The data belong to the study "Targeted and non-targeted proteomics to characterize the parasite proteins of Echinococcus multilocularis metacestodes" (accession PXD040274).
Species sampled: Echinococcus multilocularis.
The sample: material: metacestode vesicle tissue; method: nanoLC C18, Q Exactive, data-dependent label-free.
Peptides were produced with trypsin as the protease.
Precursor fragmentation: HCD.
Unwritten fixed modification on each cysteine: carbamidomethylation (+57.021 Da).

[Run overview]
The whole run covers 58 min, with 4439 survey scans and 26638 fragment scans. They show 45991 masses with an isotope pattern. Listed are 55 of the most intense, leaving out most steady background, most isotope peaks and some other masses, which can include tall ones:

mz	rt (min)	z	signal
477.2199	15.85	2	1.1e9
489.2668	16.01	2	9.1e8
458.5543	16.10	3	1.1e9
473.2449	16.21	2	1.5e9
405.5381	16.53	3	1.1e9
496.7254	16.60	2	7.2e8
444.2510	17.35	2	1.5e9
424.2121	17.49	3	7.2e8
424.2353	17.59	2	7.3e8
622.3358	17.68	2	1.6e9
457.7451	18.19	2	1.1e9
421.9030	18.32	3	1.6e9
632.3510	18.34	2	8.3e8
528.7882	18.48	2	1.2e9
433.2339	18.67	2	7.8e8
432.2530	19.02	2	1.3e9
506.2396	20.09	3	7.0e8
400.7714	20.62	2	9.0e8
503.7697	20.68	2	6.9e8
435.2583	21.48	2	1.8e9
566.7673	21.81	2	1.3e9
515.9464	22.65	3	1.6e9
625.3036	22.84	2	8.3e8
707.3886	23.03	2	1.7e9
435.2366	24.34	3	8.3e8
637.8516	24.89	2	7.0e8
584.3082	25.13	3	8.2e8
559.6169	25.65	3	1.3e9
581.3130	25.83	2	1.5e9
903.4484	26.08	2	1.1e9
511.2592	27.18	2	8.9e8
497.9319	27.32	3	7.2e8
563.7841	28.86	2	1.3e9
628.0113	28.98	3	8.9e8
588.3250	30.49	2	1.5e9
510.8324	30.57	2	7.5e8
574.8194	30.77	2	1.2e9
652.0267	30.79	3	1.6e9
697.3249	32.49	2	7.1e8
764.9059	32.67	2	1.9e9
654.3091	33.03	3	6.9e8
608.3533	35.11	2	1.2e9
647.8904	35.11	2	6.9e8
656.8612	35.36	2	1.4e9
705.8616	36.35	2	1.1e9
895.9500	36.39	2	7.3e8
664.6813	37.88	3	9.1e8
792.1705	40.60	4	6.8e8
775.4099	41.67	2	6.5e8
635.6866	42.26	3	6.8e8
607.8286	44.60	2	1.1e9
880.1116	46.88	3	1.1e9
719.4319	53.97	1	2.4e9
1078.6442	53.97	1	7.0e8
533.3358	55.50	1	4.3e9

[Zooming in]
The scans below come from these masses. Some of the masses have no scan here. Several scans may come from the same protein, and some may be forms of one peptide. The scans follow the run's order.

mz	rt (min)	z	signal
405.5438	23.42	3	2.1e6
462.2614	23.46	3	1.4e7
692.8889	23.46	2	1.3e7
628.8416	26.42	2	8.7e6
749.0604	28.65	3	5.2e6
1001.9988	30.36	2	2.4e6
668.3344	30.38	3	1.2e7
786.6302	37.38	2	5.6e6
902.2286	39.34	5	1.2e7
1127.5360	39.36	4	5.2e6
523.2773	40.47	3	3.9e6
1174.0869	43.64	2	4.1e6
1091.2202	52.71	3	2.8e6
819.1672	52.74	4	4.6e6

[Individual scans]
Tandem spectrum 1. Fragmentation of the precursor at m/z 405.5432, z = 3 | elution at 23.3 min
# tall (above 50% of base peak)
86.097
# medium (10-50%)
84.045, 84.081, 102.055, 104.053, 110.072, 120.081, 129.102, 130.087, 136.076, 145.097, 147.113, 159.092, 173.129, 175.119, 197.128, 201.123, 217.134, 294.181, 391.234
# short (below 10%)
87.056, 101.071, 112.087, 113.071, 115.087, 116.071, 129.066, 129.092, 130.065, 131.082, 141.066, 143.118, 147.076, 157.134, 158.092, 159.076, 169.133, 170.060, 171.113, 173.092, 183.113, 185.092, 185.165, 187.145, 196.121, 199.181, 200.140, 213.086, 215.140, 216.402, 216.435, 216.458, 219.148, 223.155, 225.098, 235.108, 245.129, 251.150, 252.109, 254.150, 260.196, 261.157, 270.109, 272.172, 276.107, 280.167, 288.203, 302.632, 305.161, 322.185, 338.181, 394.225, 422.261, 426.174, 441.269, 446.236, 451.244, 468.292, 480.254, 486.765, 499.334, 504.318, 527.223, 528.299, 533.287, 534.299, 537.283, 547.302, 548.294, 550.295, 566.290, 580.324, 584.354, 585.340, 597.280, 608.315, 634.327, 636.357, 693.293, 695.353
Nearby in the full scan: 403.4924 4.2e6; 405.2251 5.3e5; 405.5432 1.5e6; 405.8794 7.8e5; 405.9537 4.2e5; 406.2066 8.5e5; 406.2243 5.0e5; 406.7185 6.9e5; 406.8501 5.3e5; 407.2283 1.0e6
Peak labels: 147.113 y(1), 294.181 y(2), 391.234 y(3), 196.121 y(3)++, 504.318 y(4), 426.174 b(4), 527.223 b(5), 129.102 y(1)-H2O, 130.087 y(1)-NH3, 693.293 b(7)-H2O, 147.076 a(2), 84.081 K-NH3 immonium, 86.097 L/I immonium, 87.056 N immonium, 110.072 H immonium, 120.081 F immonium
Best hit: SSHNTPSLPFK - 0.99
Source protein: Malonyl coenzyme A acyl carrier protein transacylase (EmuJ_000839400, A0A068Y7M9)

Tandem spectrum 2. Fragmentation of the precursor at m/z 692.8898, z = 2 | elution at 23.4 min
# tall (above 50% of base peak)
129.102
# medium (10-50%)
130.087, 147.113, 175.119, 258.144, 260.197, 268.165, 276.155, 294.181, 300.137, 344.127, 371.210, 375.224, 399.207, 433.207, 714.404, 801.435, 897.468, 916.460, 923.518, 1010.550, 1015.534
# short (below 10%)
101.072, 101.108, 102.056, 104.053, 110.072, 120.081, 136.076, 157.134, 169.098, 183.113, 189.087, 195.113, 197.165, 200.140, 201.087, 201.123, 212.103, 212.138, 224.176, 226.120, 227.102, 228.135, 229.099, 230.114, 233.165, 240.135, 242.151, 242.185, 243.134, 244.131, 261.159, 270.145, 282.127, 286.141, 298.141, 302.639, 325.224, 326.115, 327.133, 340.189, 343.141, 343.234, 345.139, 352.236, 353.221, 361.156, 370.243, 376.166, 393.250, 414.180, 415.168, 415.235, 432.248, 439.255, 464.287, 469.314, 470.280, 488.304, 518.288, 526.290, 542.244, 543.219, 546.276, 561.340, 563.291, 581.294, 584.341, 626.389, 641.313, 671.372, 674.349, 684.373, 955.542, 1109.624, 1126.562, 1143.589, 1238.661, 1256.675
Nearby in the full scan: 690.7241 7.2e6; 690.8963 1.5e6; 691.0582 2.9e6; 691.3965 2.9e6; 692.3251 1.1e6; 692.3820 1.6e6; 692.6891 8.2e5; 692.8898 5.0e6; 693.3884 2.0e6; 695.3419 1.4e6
Peak labels: 147.113 y(1), 276.155 y(2), 375.224 y(3), 488.304 y(4), 714.404 y(6), 801.435 y(7), 916.460 y(8), 1015.534 y(9), 1143.589 y(10), 1256.675 y(11), 242.185 b(2), 370.243 b(3), 469.314 b(4), 584.341 b(5), 671.372 b(6), 897.468 b(8), 1010.550 b(9), 1109.624 b(10), 1238.661 b(11), 129.102 y(1)-H2O, 130.087 y(1)-NH3, 258.144 y(2)-H2O, 1126.562 y(10)-NH3, 563.291 y(10)-H2O++, 224.176 b(2)-H2O, 352.236 b(3)-H2O, 353.221 b(3)-NH3, 101.108 a(1), 684.373 p-NH3++, 340.189 internal PEL, 439.255 internal PELV, 101.072 Q immonium, 102.056 E immonium
Best hit: KLQVDSPELVEK - 0.99
Source protein: Malonyl coenzyme A acyl carrier protein transacylase (EmuJ_000839400, A0A068Y7M9)

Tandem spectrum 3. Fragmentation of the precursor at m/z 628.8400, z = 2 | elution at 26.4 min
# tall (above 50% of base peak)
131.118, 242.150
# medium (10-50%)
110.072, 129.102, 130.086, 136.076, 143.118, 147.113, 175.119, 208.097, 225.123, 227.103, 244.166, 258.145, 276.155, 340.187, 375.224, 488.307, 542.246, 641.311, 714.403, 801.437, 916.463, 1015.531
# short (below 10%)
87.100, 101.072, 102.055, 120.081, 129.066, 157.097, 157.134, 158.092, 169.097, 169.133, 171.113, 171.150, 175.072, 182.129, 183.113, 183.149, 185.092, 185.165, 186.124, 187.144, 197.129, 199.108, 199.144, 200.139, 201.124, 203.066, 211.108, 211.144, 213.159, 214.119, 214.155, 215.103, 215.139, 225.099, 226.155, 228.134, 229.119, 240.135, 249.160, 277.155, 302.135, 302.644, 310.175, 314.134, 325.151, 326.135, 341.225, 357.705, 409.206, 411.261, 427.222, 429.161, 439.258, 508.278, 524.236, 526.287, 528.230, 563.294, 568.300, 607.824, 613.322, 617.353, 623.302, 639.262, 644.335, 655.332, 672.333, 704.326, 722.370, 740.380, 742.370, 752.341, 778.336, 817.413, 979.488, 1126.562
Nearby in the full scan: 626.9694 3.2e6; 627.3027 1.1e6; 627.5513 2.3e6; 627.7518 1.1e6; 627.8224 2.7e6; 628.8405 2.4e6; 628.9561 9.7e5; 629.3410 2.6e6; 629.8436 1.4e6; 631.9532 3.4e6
Compared with scan 2, this peptide measures about 128.10 Da lighter. Recurring here: that scan's y(1), y(2), y(3), y(4), y(6), y(7), y(8) and y(9). Moved by the same mass: that scan's b(3) to 242.150 (b(2) here).
Peak labels: 147.113 y(1), 276.155 y(2), 375.224 y(3), 488.307 y(4), 617.353 y(5), 714.403 y(6), 357.705 y(6)++, 801.437 y(7), 916.463 y(8), 1015.531 y(9), 242.150 b(2), 129.102 y(1)-H2O, 130.086 y(1)-NH3, 258.145 y(2)-H2O, 1126.562 y(10)-NH3, 563.294 y(10)-H2O++, 225.123 b(2)-NH3, 623.302 b(6)-NH3, 752.341 b(7)-NH3, 214.155 a(2), 302.135 internal VDS, 314.134 internal SPE, 340.187 internal PEL, 427.222 internal SPEL, 429.161 internal DSPE, 439.258 internal PELV, 568.300 internal PELVE, 101.072 Q immonium, 102.055 E immonium
Best hit: LQVDSPELVEK - 0.99
Source protein: Malonyl coenzyme A acyl carrier protein transacylase (EmuJ_000839400, A0A068Y7M9)

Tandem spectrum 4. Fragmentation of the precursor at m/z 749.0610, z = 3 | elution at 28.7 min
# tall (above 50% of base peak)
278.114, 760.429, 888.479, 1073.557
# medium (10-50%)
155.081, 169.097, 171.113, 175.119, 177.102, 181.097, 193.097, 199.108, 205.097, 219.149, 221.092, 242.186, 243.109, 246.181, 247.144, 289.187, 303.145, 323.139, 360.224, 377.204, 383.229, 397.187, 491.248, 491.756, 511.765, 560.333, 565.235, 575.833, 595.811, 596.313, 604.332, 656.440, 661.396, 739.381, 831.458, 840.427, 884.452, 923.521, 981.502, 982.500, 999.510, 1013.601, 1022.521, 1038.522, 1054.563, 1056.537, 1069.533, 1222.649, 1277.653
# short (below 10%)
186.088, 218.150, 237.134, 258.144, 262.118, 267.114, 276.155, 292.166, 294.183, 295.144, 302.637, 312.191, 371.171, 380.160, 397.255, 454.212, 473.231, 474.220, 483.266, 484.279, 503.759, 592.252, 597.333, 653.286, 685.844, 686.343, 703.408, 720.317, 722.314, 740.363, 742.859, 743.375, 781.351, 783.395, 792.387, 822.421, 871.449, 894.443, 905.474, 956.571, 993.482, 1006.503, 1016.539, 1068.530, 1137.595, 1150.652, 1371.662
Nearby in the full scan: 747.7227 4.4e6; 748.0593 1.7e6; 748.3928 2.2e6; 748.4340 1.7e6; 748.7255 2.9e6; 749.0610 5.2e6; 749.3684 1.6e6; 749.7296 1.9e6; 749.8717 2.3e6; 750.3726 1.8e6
Peak labels: 218.150 y(2), 289.187 y(3), 360.224 y(4), 560.333 y(6), 661.396 y(7), 923.521 y(9), 1054.563 y(10), 1222.649 y(12), 242.186 b(2), 1022.521 b(8), 511.765 b(8)++, 595.811 b(10)++, 742.859 b(12)++, 792.387 b(13)++, 993.482 y(18)-NH3++, 783.395 b(13)-H2O++, 596.313 b(10)++ isotope
Best hit: LKQNIHCQPAMYVTSLAAAK selected as M+1 - 0.99
Source protein: Malonyl coenzyme A acyl carrier protein transacylase (EmuJ_000839400, A0A068Y7M9)

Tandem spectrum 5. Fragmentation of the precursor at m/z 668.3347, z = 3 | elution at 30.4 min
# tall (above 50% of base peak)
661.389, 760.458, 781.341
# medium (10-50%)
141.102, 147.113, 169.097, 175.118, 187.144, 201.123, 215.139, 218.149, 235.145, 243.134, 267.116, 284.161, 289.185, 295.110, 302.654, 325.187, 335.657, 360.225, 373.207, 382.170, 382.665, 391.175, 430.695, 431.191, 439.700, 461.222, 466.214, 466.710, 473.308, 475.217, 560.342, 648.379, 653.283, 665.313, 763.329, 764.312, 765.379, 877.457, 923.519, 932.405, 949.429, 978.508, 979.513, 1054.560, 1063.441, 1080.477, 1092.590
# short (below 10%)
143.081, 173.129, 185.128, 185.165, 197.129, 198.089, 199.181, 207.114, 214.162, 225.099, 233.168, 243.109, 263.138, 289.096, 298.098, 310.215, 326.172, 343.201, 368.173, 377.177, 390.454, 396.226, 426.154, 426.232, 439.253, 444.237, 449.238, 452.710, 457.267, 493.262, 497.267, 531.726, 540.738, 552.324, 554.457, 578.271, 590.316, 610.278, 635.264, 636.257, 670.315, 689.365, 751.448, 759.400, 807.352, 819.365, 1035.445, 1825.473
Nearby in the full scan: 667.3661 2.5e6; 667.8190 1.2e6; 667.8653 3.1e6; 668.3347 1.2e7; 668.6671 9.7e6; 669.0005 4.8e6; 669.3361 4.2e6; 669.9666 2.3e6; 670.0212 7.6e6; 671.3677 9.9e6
Peak labels: 147.113 y(1), 218.149 y(2), 289.185 y(3), 360.225 y(4), 473.308 y(5), 560.342 y(6), 661.389 y(7), 760.458 y(8), 923.519 y(9), 1054.560 y(10), 243.109 b(2), 653.283 b(5), 781.341 b(6), 391.175 b(6)++, 439.700 b(7)++, 949.429 b(8), 475.217 b(8)++, 1080.477 b(9), 540.738 b(9)++, 201.123 y(2)-NH3, 343.201 y(4)-NH3, 225.099 b(2)-H2O, 635.264 b(5)-H2O, 636.257 b(5)-NH3, 763.329 b(6)-H2O, 764.312 b(6)-NH3, 382.170 b(6)-H2O++, 382.665 b(6)-NH3++, 430.695 b(7)-H2O++, 431.191 b(7)-NH3++, 932.405 b(8)-NH3, 466.214 b(8)-H2O++, 466.710 b(8)-NH3++, 1063.441 b(9)-NH3, 141.102 internal PA-CO, 143.081 internal AA, 169.097 internal PA, 185.128 internal LA, 235.145 internal YV-CO, 263.138 internal YV, 267.116 internal MY-CO, 289.096 internal CQ, 295.110 internal MY, 298.098 internal HC, 373.207 internal TSLA, 426.154 internal HCQ
Best hit: QNIHCQPAMYVTSLAAAK - 0.99
Source protein: Malonyl coenzyme A acyl carrier protein transacylase (EmuJ_000839400, A0A068Y7M9)
Looks chimeric with: LELTIVSEGSASK (2+), giving 243.134 b(2), 449.238 y(5), 457.267 b(4), 665.313 y(7), 877.457 y(9), 978.508 y(10)

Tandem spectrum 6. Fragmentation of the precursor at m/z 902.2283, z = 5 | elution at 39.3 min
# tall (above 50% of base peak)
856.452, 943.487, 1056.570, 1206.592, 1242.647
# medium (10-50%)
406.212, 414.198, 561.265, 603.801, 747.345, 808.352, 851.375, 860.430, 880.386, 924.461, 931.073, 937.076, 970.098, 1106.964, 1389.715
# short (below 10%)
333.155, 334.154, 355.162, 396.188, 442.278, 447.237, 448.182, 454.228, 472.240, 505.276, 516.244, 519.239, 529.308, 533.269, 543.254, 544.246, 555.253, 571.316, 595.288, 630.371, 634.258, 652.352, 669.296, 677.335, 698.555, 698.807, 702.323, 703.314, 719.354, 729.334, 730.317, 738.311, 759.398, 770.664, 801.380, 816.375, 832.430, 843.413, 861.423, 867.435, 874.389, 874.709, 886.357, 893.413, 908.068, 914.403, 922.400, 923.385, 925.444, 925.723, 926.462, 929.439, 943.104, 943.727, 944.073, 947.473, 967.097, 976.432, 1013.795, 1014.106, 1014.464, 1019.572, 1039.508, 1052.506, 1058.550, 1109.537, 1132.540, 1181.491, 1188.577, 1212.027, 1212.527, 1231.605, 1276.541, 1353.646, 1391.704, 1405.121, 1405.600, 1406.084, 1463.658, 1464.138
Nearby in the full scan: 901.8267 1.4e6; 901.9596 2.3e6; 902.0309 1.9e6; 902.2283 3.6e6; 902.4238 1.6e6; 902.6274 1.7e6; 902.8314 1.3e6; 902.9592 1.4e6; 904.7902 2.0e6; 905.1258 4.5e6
Peak labels: 406.212 y(4), 505.276 y(5), 652.352 y(6), 867.435 y(8), 924.461 y(9), 1052.506 y(10), 1109.537 y(11), 1206.592 y(12), 603.801 y(12)++, 1353.646 y(13), 677.335 y(13)++, 669.296 b(6), 886.357 b(14)++, 1106.964 b(18)++, 738.311 b(18)+++, 770.664 b(19)+++, 1212.027 b(20)++, 808.352 b(20)+++, 1276.541 b(21)++, 851.375 b(21)+++, 880.386 b(22)+++, 1463.658 b(25)++, 1013.795 b(26)+++, 454.228 y(9)-NH3++, 1188.577 y(12)-H2O, 595.288 y(12)-NH3++, 448.182 b(8)-NH3++, 1405.121 b(24)-H2O++, 1405.600 b(24)-NH3++, 355.162 internal QEP, 555.253 internal PGQGSQ, 1212.527 b(20)++ isotope
Best hit: DGQRPDGWCQYHDRPSQEPIESTSVLLFPGQGSQFVGMAK selected as M+2 - 0.90
Source protein: Malonyl coenzyme A acyl carrier protein transacylase (EmuJ_000839400, A0A068Y7M9)

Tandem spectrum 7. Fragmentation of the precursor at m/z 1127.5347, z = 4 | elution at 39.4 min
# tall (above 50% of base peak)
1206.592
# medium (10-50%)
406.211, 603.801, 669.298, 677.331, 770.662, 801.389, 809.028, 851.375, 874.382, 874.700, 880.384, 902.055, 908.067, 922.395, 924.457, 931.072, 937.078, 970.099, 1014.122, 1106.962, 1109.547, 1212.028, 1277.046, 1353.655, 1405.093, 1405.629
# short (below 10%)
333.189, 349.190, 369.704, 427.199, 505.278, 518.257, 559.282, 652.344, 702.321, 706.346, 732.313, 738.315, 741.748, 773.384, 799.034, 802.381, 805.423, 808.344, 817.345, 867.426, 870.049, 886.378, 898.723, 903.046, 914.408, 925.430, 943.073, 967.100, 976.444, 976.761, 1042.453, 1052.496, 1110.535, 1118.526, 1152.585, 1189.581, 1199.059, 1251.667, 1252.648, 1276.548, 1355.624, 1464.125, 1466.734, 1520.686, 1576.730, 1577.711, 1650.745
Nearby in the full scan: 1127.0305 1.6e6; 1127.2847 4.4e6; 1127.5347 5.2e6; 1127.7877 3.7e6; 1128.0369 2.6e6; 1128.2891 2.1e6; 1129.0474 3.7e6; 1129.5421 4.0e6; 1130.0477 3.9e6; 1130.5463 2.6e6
Peak labels: 349.190 y(3), 406.211 y(4), 505.278 y(5), 652.344 y(6), 867.426 y(8), 924.457 y(9), 1109.547 y(11), 1206.592 y(12), 603.801 y(12)++, 1353.655 y(13), 677.331 y(13)++, 1466.734 y(14), 669.298 b(6), 886.378 b(14)++, 1042.453 b(17)++, 1106.962 b(18)++, 738.315 b(18)+++, 770.662 b(19)+++, 1212.028 b(20)++, 808.344 b(20)+++, 1276.548 b(21)++, 851.375 b(21)+++, 880.384 b(22)+++, 943.073 b(24)+++, 1576.730 b(27)++, 518.257 y(10)-NH3++, 1189.581 y(12)-NH3, 1405.093 b(24)-H2O++, 1277.046 b(21)++ isotope
Best hit: DGQRPDGWCQYHDRPSQEPIESTSVLLFPGQGSQFVGMAK selected as M+2 - 0.90
Source protein: Malonyl coenzyme A acyl carrier protein transacylase (EmuJ_000839400, A0A068Y7M9)

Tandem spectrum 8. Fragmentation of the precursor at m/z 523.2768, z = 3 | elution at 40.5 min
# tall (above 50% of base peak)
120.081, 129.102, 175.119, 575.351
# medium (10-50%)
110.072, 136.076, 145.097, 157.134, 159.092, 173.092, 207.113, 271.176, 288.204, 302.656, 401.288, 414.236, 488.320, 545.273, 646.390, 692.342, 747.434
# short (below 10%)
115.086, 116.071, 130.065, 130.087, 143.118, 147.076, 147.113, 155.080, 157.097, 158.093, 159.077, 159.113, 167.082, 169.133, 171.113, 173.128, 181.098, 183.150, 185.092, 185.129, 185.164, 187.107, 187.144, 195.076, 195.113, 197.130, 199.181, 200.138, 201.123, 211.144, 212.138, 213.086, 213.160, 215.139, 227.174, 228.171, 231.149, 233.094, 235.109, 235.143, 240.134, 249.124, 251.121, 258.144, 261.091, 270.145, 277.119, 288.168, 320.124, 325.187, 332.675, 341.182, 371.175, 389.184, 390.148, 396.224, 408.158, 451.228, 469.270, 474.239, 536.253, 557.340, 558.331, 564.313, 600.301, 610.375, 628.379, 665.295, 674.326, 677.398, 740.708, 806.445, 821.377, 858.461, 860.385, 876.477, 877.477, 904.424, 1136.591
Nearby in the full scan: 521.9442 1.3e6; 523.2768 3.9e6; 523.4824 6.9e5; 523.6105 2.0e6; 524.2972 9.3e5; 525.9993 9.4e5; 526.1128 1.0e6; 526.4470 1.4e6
Peak labels: 175.119 y(1), 288.204 y(2), 401.288 y(3), 488.320 y(4), 575.351 y(5), 646.390 y(6), 747.434 y(7), 876.477 y(8), 157.097 b(2), 414.236 b(4), 545.273 b(5), 692.342 b(6), 821.377 b(7), 158.093 y(1)-NH3, 271.176 y(2)-NH3, 557.340 y(5)-H2O, 558.331 y(5)-NH3, 628.379 y(6)-H2O, 858.461 y(8)-H2O, 1136.591 y(10)-H2O, 396.224 b(4)-H2O, 674.326 b(6)-H2O, 904.424 b(8)-H2O, 129.102 a(2), 145.097 internal TA-CO, 155.080 internal TA-H2O, 159.077 internal AS, 173.092 internal TA, 173.128 internal SI-CO, 199.181 internal IL-CO, 201.123 internal SI, 227.174 internal IL, 228.171 internal VK, 233.094 internal EM-CO, 240.134 internal KE-H2O, 249.124 internal FE-CO, 258.144 internal KE, 261.091 internal EM, 277.119 internal FE, 371.175 internal KEM-H2O, 389.184 internal KEM, 390.148 internal EMF-H2O, 408.158 internal EMF, 536.253 internal KEMF, 120.081 F immonium
Best hit: GVKEMFETASSILR - 0.99
Source protein: Malonyl coenzyme A acyl carrier protein transacylase (EmuJ_000839400, A0A068Y7M9)

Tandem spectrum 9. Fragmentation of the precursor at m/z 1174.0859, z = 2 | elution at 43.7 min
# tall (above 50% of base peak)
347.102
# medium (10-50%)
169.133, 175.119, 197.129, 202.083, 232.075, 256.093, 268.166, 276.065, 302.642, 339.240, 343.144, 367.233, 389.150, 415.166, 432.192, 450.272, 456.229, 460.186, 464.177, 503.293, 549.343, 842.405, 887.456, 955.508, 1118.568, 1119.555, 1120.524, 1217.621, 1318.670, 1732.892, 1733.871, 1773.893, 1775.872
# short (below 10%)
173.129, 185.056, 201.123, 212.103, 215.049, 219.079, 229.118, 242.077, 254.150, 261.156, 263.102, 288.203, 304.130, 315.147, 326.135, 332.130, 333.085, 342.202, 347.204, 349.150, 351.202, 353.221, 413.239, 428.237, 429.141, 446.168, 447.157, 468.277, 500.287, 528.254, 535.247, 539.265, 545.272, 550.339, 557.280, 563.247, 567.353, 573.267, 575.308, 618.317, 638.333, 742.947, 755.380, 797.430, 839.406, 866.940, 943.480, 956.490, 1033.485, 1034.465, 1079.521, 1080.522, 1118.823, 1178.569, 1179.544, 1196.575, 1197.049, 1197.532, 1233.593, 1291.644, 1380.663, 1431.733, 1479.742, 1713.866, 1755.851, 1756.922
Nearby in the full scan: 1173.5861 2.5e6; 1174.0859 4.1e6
Peak labels: 175.119 y(1), 288.203 y(2), 503.293 y(4), 618.317 y(5), 755.380 y(6), 842.405 y(7), 955.508 y(8), 1118.568 y(9), 1217.621 y(10), 1318.670 y(11), 1431.733 y(12), 1773.893 y(16), 887.456 y(16)++, 232.075 b(2), 347.102 b(3), 460.186 b(4), 573.267 b(5), 1755.851 y(16)-H2O, 432.192 a(4), 545.272 a(5), 212.103 internal PGG, 268.166 internal IPG, 342.202 internal DLI, 343.144 internal PGGM, 389.150 internal CDL, 456.229 internal PGGML
Best hit: ACDLIPGGMLTVYLSHDSQLR selected as M+1 - 0.99
Source protein: Malonyl coenzyme A acyl carrier protein transacylase (EmuJ_000839400, A0A068Y7M9)

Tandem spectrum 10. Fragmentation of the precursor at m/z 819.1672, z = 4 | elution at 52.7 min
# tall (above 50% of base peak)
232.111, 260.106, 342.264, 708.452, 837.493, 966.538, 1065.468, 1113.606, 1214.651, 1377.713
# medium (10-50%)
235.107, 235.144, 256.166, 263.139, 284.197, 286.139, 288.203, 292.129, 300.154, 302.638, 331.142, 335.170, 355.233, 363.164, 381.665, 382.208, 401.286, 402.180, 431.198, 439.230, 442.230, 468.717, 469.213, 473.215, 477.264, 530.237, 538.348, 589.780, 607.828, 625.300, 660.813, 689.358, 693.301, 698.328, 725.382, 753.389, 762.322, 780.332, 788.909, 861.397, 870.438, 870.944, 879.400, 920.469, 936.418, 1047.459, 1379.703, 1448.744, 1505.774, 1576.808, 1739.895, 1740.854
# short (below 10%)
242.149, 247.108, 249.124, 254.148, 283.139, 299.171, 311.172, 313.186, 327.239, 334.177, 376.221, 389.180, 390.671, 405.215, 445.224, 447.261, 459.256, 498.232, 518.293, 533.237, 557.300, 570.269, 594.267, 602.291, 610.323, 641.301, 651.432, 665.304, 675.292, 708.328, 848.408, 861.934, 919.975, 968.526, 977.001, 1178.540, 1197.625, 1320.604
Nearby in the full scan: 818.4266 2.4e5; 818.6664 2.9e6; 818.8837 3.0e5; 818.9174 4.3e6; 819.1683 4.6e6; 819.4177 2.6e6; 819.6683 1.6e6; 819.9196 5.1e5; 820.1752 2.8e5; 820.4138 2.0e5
Peak labels: 288.203 y(2), 401.286 y(3), 538.348 y(4), 651.432 y(5), 708.452 y(6), 837.493 y(7), 966.538 y(8), 1113.606 y(9), 557.300 y(9)++, 1214.651 y(10), 607.828 y(10)++, 1377.713 y(11), 689.358 y(11)++, 1448.744 y(12), 1505.774 y(13), 753.389 y(13)++, 1576.808 y(14), 788.909 y(14)++, 870.438 y(15)++, 919.975 y(16)++, 260.106 b(2), 331.142 b(3), 402.180 b(4), 473.215 b(5), 530.237 b(6), 693.301 b(7), 780.332 b(8), 879.400 b(9), 936.418 b(10), 1065.468 b(11), 1178.540 b(12), 1197.625 y(10)-NH3, 861.934 y(15)-NH3++, 675.292 b(7)-H2O, 762.322 b(8)-H2O, 861.397 b(9)-H2O, 1047.459 b(11)-H2O, 232.111 a(2), 445.224 a(5), 665.304 a(7), 235.107 internal YA, 235.144 internal VY-CO, 242.149 internal VAA, 249.124 internal TF, 256.166 internal IAA, 263.139 internal VY, 284.197 internal ALV, 286.139 internal VGE, 292.129 internal AGY, 300.154 internal GEI, 313.186 internal VAAA, 334.177 internal VYA, 355.233 internal AALV, 363.164 internal AAGY, 376.221 internal LVY, 447.261 internal ALVY, 870.944 y(15)++ isotope, 920.469 y(16)++ isotope
Best hit: CVAAAGYSVGEIAALVYAGAYTFEEGLHLIR selected as M+2 - 0.99
Source protein: Malonyl coenzyme A acyl carrier protein transacylase (EmuJ_000839400, A0A068Y7M9)

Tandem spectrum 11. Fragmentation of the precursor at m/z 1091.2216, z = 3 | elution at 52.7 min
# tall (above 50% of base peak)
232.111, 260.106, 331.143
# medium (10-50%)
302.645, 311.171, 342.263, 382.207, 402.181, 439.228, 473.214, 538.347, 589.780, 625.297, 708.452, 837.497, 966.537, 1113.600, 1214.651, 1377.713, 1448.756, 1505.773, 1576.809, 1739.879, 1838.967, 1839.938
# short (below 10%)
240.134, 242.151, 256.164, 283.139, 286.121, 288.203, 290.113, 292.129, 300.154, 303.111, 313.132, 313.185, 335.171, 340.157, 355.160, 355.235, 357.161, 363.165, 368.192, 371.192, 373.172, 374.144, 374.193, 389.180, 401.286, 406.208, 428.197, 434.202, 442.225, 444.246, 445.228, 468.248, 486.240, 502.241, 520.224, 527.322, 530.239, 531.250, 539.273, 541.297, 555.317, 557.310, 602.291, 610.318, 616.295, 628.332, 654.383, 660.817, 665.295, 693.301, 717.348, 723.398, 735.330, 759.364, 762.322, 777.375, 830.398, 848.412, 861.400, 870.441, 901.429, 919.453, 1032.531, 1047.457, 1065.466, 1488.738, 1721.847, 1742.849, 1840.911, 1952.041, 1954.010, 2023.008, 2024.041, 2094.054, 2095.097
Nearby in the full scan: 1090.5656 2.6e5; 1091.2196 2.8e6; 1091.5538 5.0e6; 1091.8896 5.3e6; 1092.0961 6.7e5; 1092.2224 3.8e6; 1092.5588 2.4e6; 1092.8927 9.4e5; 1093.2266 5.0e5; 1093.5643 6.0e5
Peak labels: 288.203 y(2), 401.286 y(3), 538.347 y(4), 708.452 y(6), 837.497 y(7), 966.537 y(8), 1113.600 y(9), 557.310 y(9)++, 1214.651 y(10), 1377.713 y(11), 1448.756 y(12), 1505.773 y(13), 1576.809 y(14), 1739.879 y(15), 870.441 y(15)++, 1952.041 y(17), 260.106 b(2), 331.143 b(3), 402.181 b(4), 473.214 b(5), 530.239 b(6), 693.301 b(7), 1065.466 b(11), 1488.738 y(13)-NH3, 313.132 b(3)-H2O, 762.322 b(8)-H2O, 861.400 b(9)-H2O, 1047.457 b(11)-H2O, 232.111 a(2), 502.241 a(6), 242.151 internal VAA, 256.164 internal IAA, 292.129 internal AGY, 300.154 internal GEI, 313.185 internal VAAA, 355.235 internal AALV, 363.165 internal AAGY, 371.192 internal GEIA, 373.172 internal SVGE
Best hit: CVAAAGYSVGEIAALVYAGAYTFEEGLHLIR - 0.99
Source protein: Malonyl coenzyme A acyl carrier protein transacylase (EmuJ_000839400, A0A068Y7M9)

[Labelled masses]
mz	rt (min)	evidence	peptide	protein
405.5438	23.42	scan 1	SSHNTPSLPFK	Malonyl coenzyme A acyl carrier protein transacylase (A0A068Y7M9)
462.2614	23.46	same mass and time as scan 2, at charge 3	KLQVDSPELVEK	Malonyl coenzyme A acyl carrier protein transacylase (A0A068Y7M9)
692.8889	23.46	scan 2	KLQVDSPELVEK	Malonyl coenzyme A acyl carrier protein transacylase (A0A068Y7M9)
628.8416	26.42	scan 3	LQVDSPELVEK	Malonyl coenzyme A acyl carrier protein transacylase (A0A068Y7M9)
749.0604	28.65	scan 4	LKQNIHCQPAMYVTSLAAAK selected as M+1	Malonyl coenzyme A acyl carrier protein transacylase (A0A068Y7M9)
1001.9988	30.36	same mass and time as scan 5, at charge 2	QNIHCQPAMYVTSLAAAK	Malonyl coenzyme A acyl carrier protein transacylase (A0A068Y7M9)
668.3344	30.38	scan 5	QNIHCQPAMYVTSLAAAK	Malonyl coenzyme A acyl carrier protein transacylase (A0A068Y7M9)
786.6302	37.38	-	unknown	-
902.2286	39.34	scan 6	DGQRPDGWCQYHDRPSQEPIESTSVLLFPGQGSQFVGMAK selected as M+2	Malonyl coenzyme A acyl carrier protein transacylase (A0A068Y7M9)
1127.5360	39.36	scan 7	DGQRPDGWCQYHDRPSQEPIESTSVLLFPGQGSQFVGMAK selected as M+2	Malonyl coenzyme A acyl carrier protein transacylase (A0A068Y7M9)
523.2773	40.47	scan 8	GVKEMFETASSILR	Malonyl coenzyme A acyl carrier protein transacylase (A0A068Y7M9)
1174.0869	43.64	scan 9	ACDLIPGGMLTVYLSHDSQLR selected as M+1	Malonyl coenzyme A acyl carrier protein transacylase (A0A068Y7M9)
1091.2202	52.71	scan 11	CVAAAGYSVGEIAALVYAGAYTFEEGLHLIR	Malonyl coenzyme A acyl carrier protein transacylase (A0A068Y7M9)
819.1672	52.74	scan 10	CVAAAGYSVGEIAALVYAGAYTFEEGLHLIR selected as M+2	Malonyl coenzyme A acyl carrier protein transacylase (A0A068Y7M9)

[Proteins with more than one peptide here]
- Scans 1, 2, 3, 4, 5, 6, 7, 8, 9, 10 and 11: 9 peptides of Malonyl coenzyme A acyl carrier protein transacylase (EmuJ_000839400, A0A068Y7M9). These scans cover residues 20-70, 77-90, 105-167 and 176-196 of its 368 residues.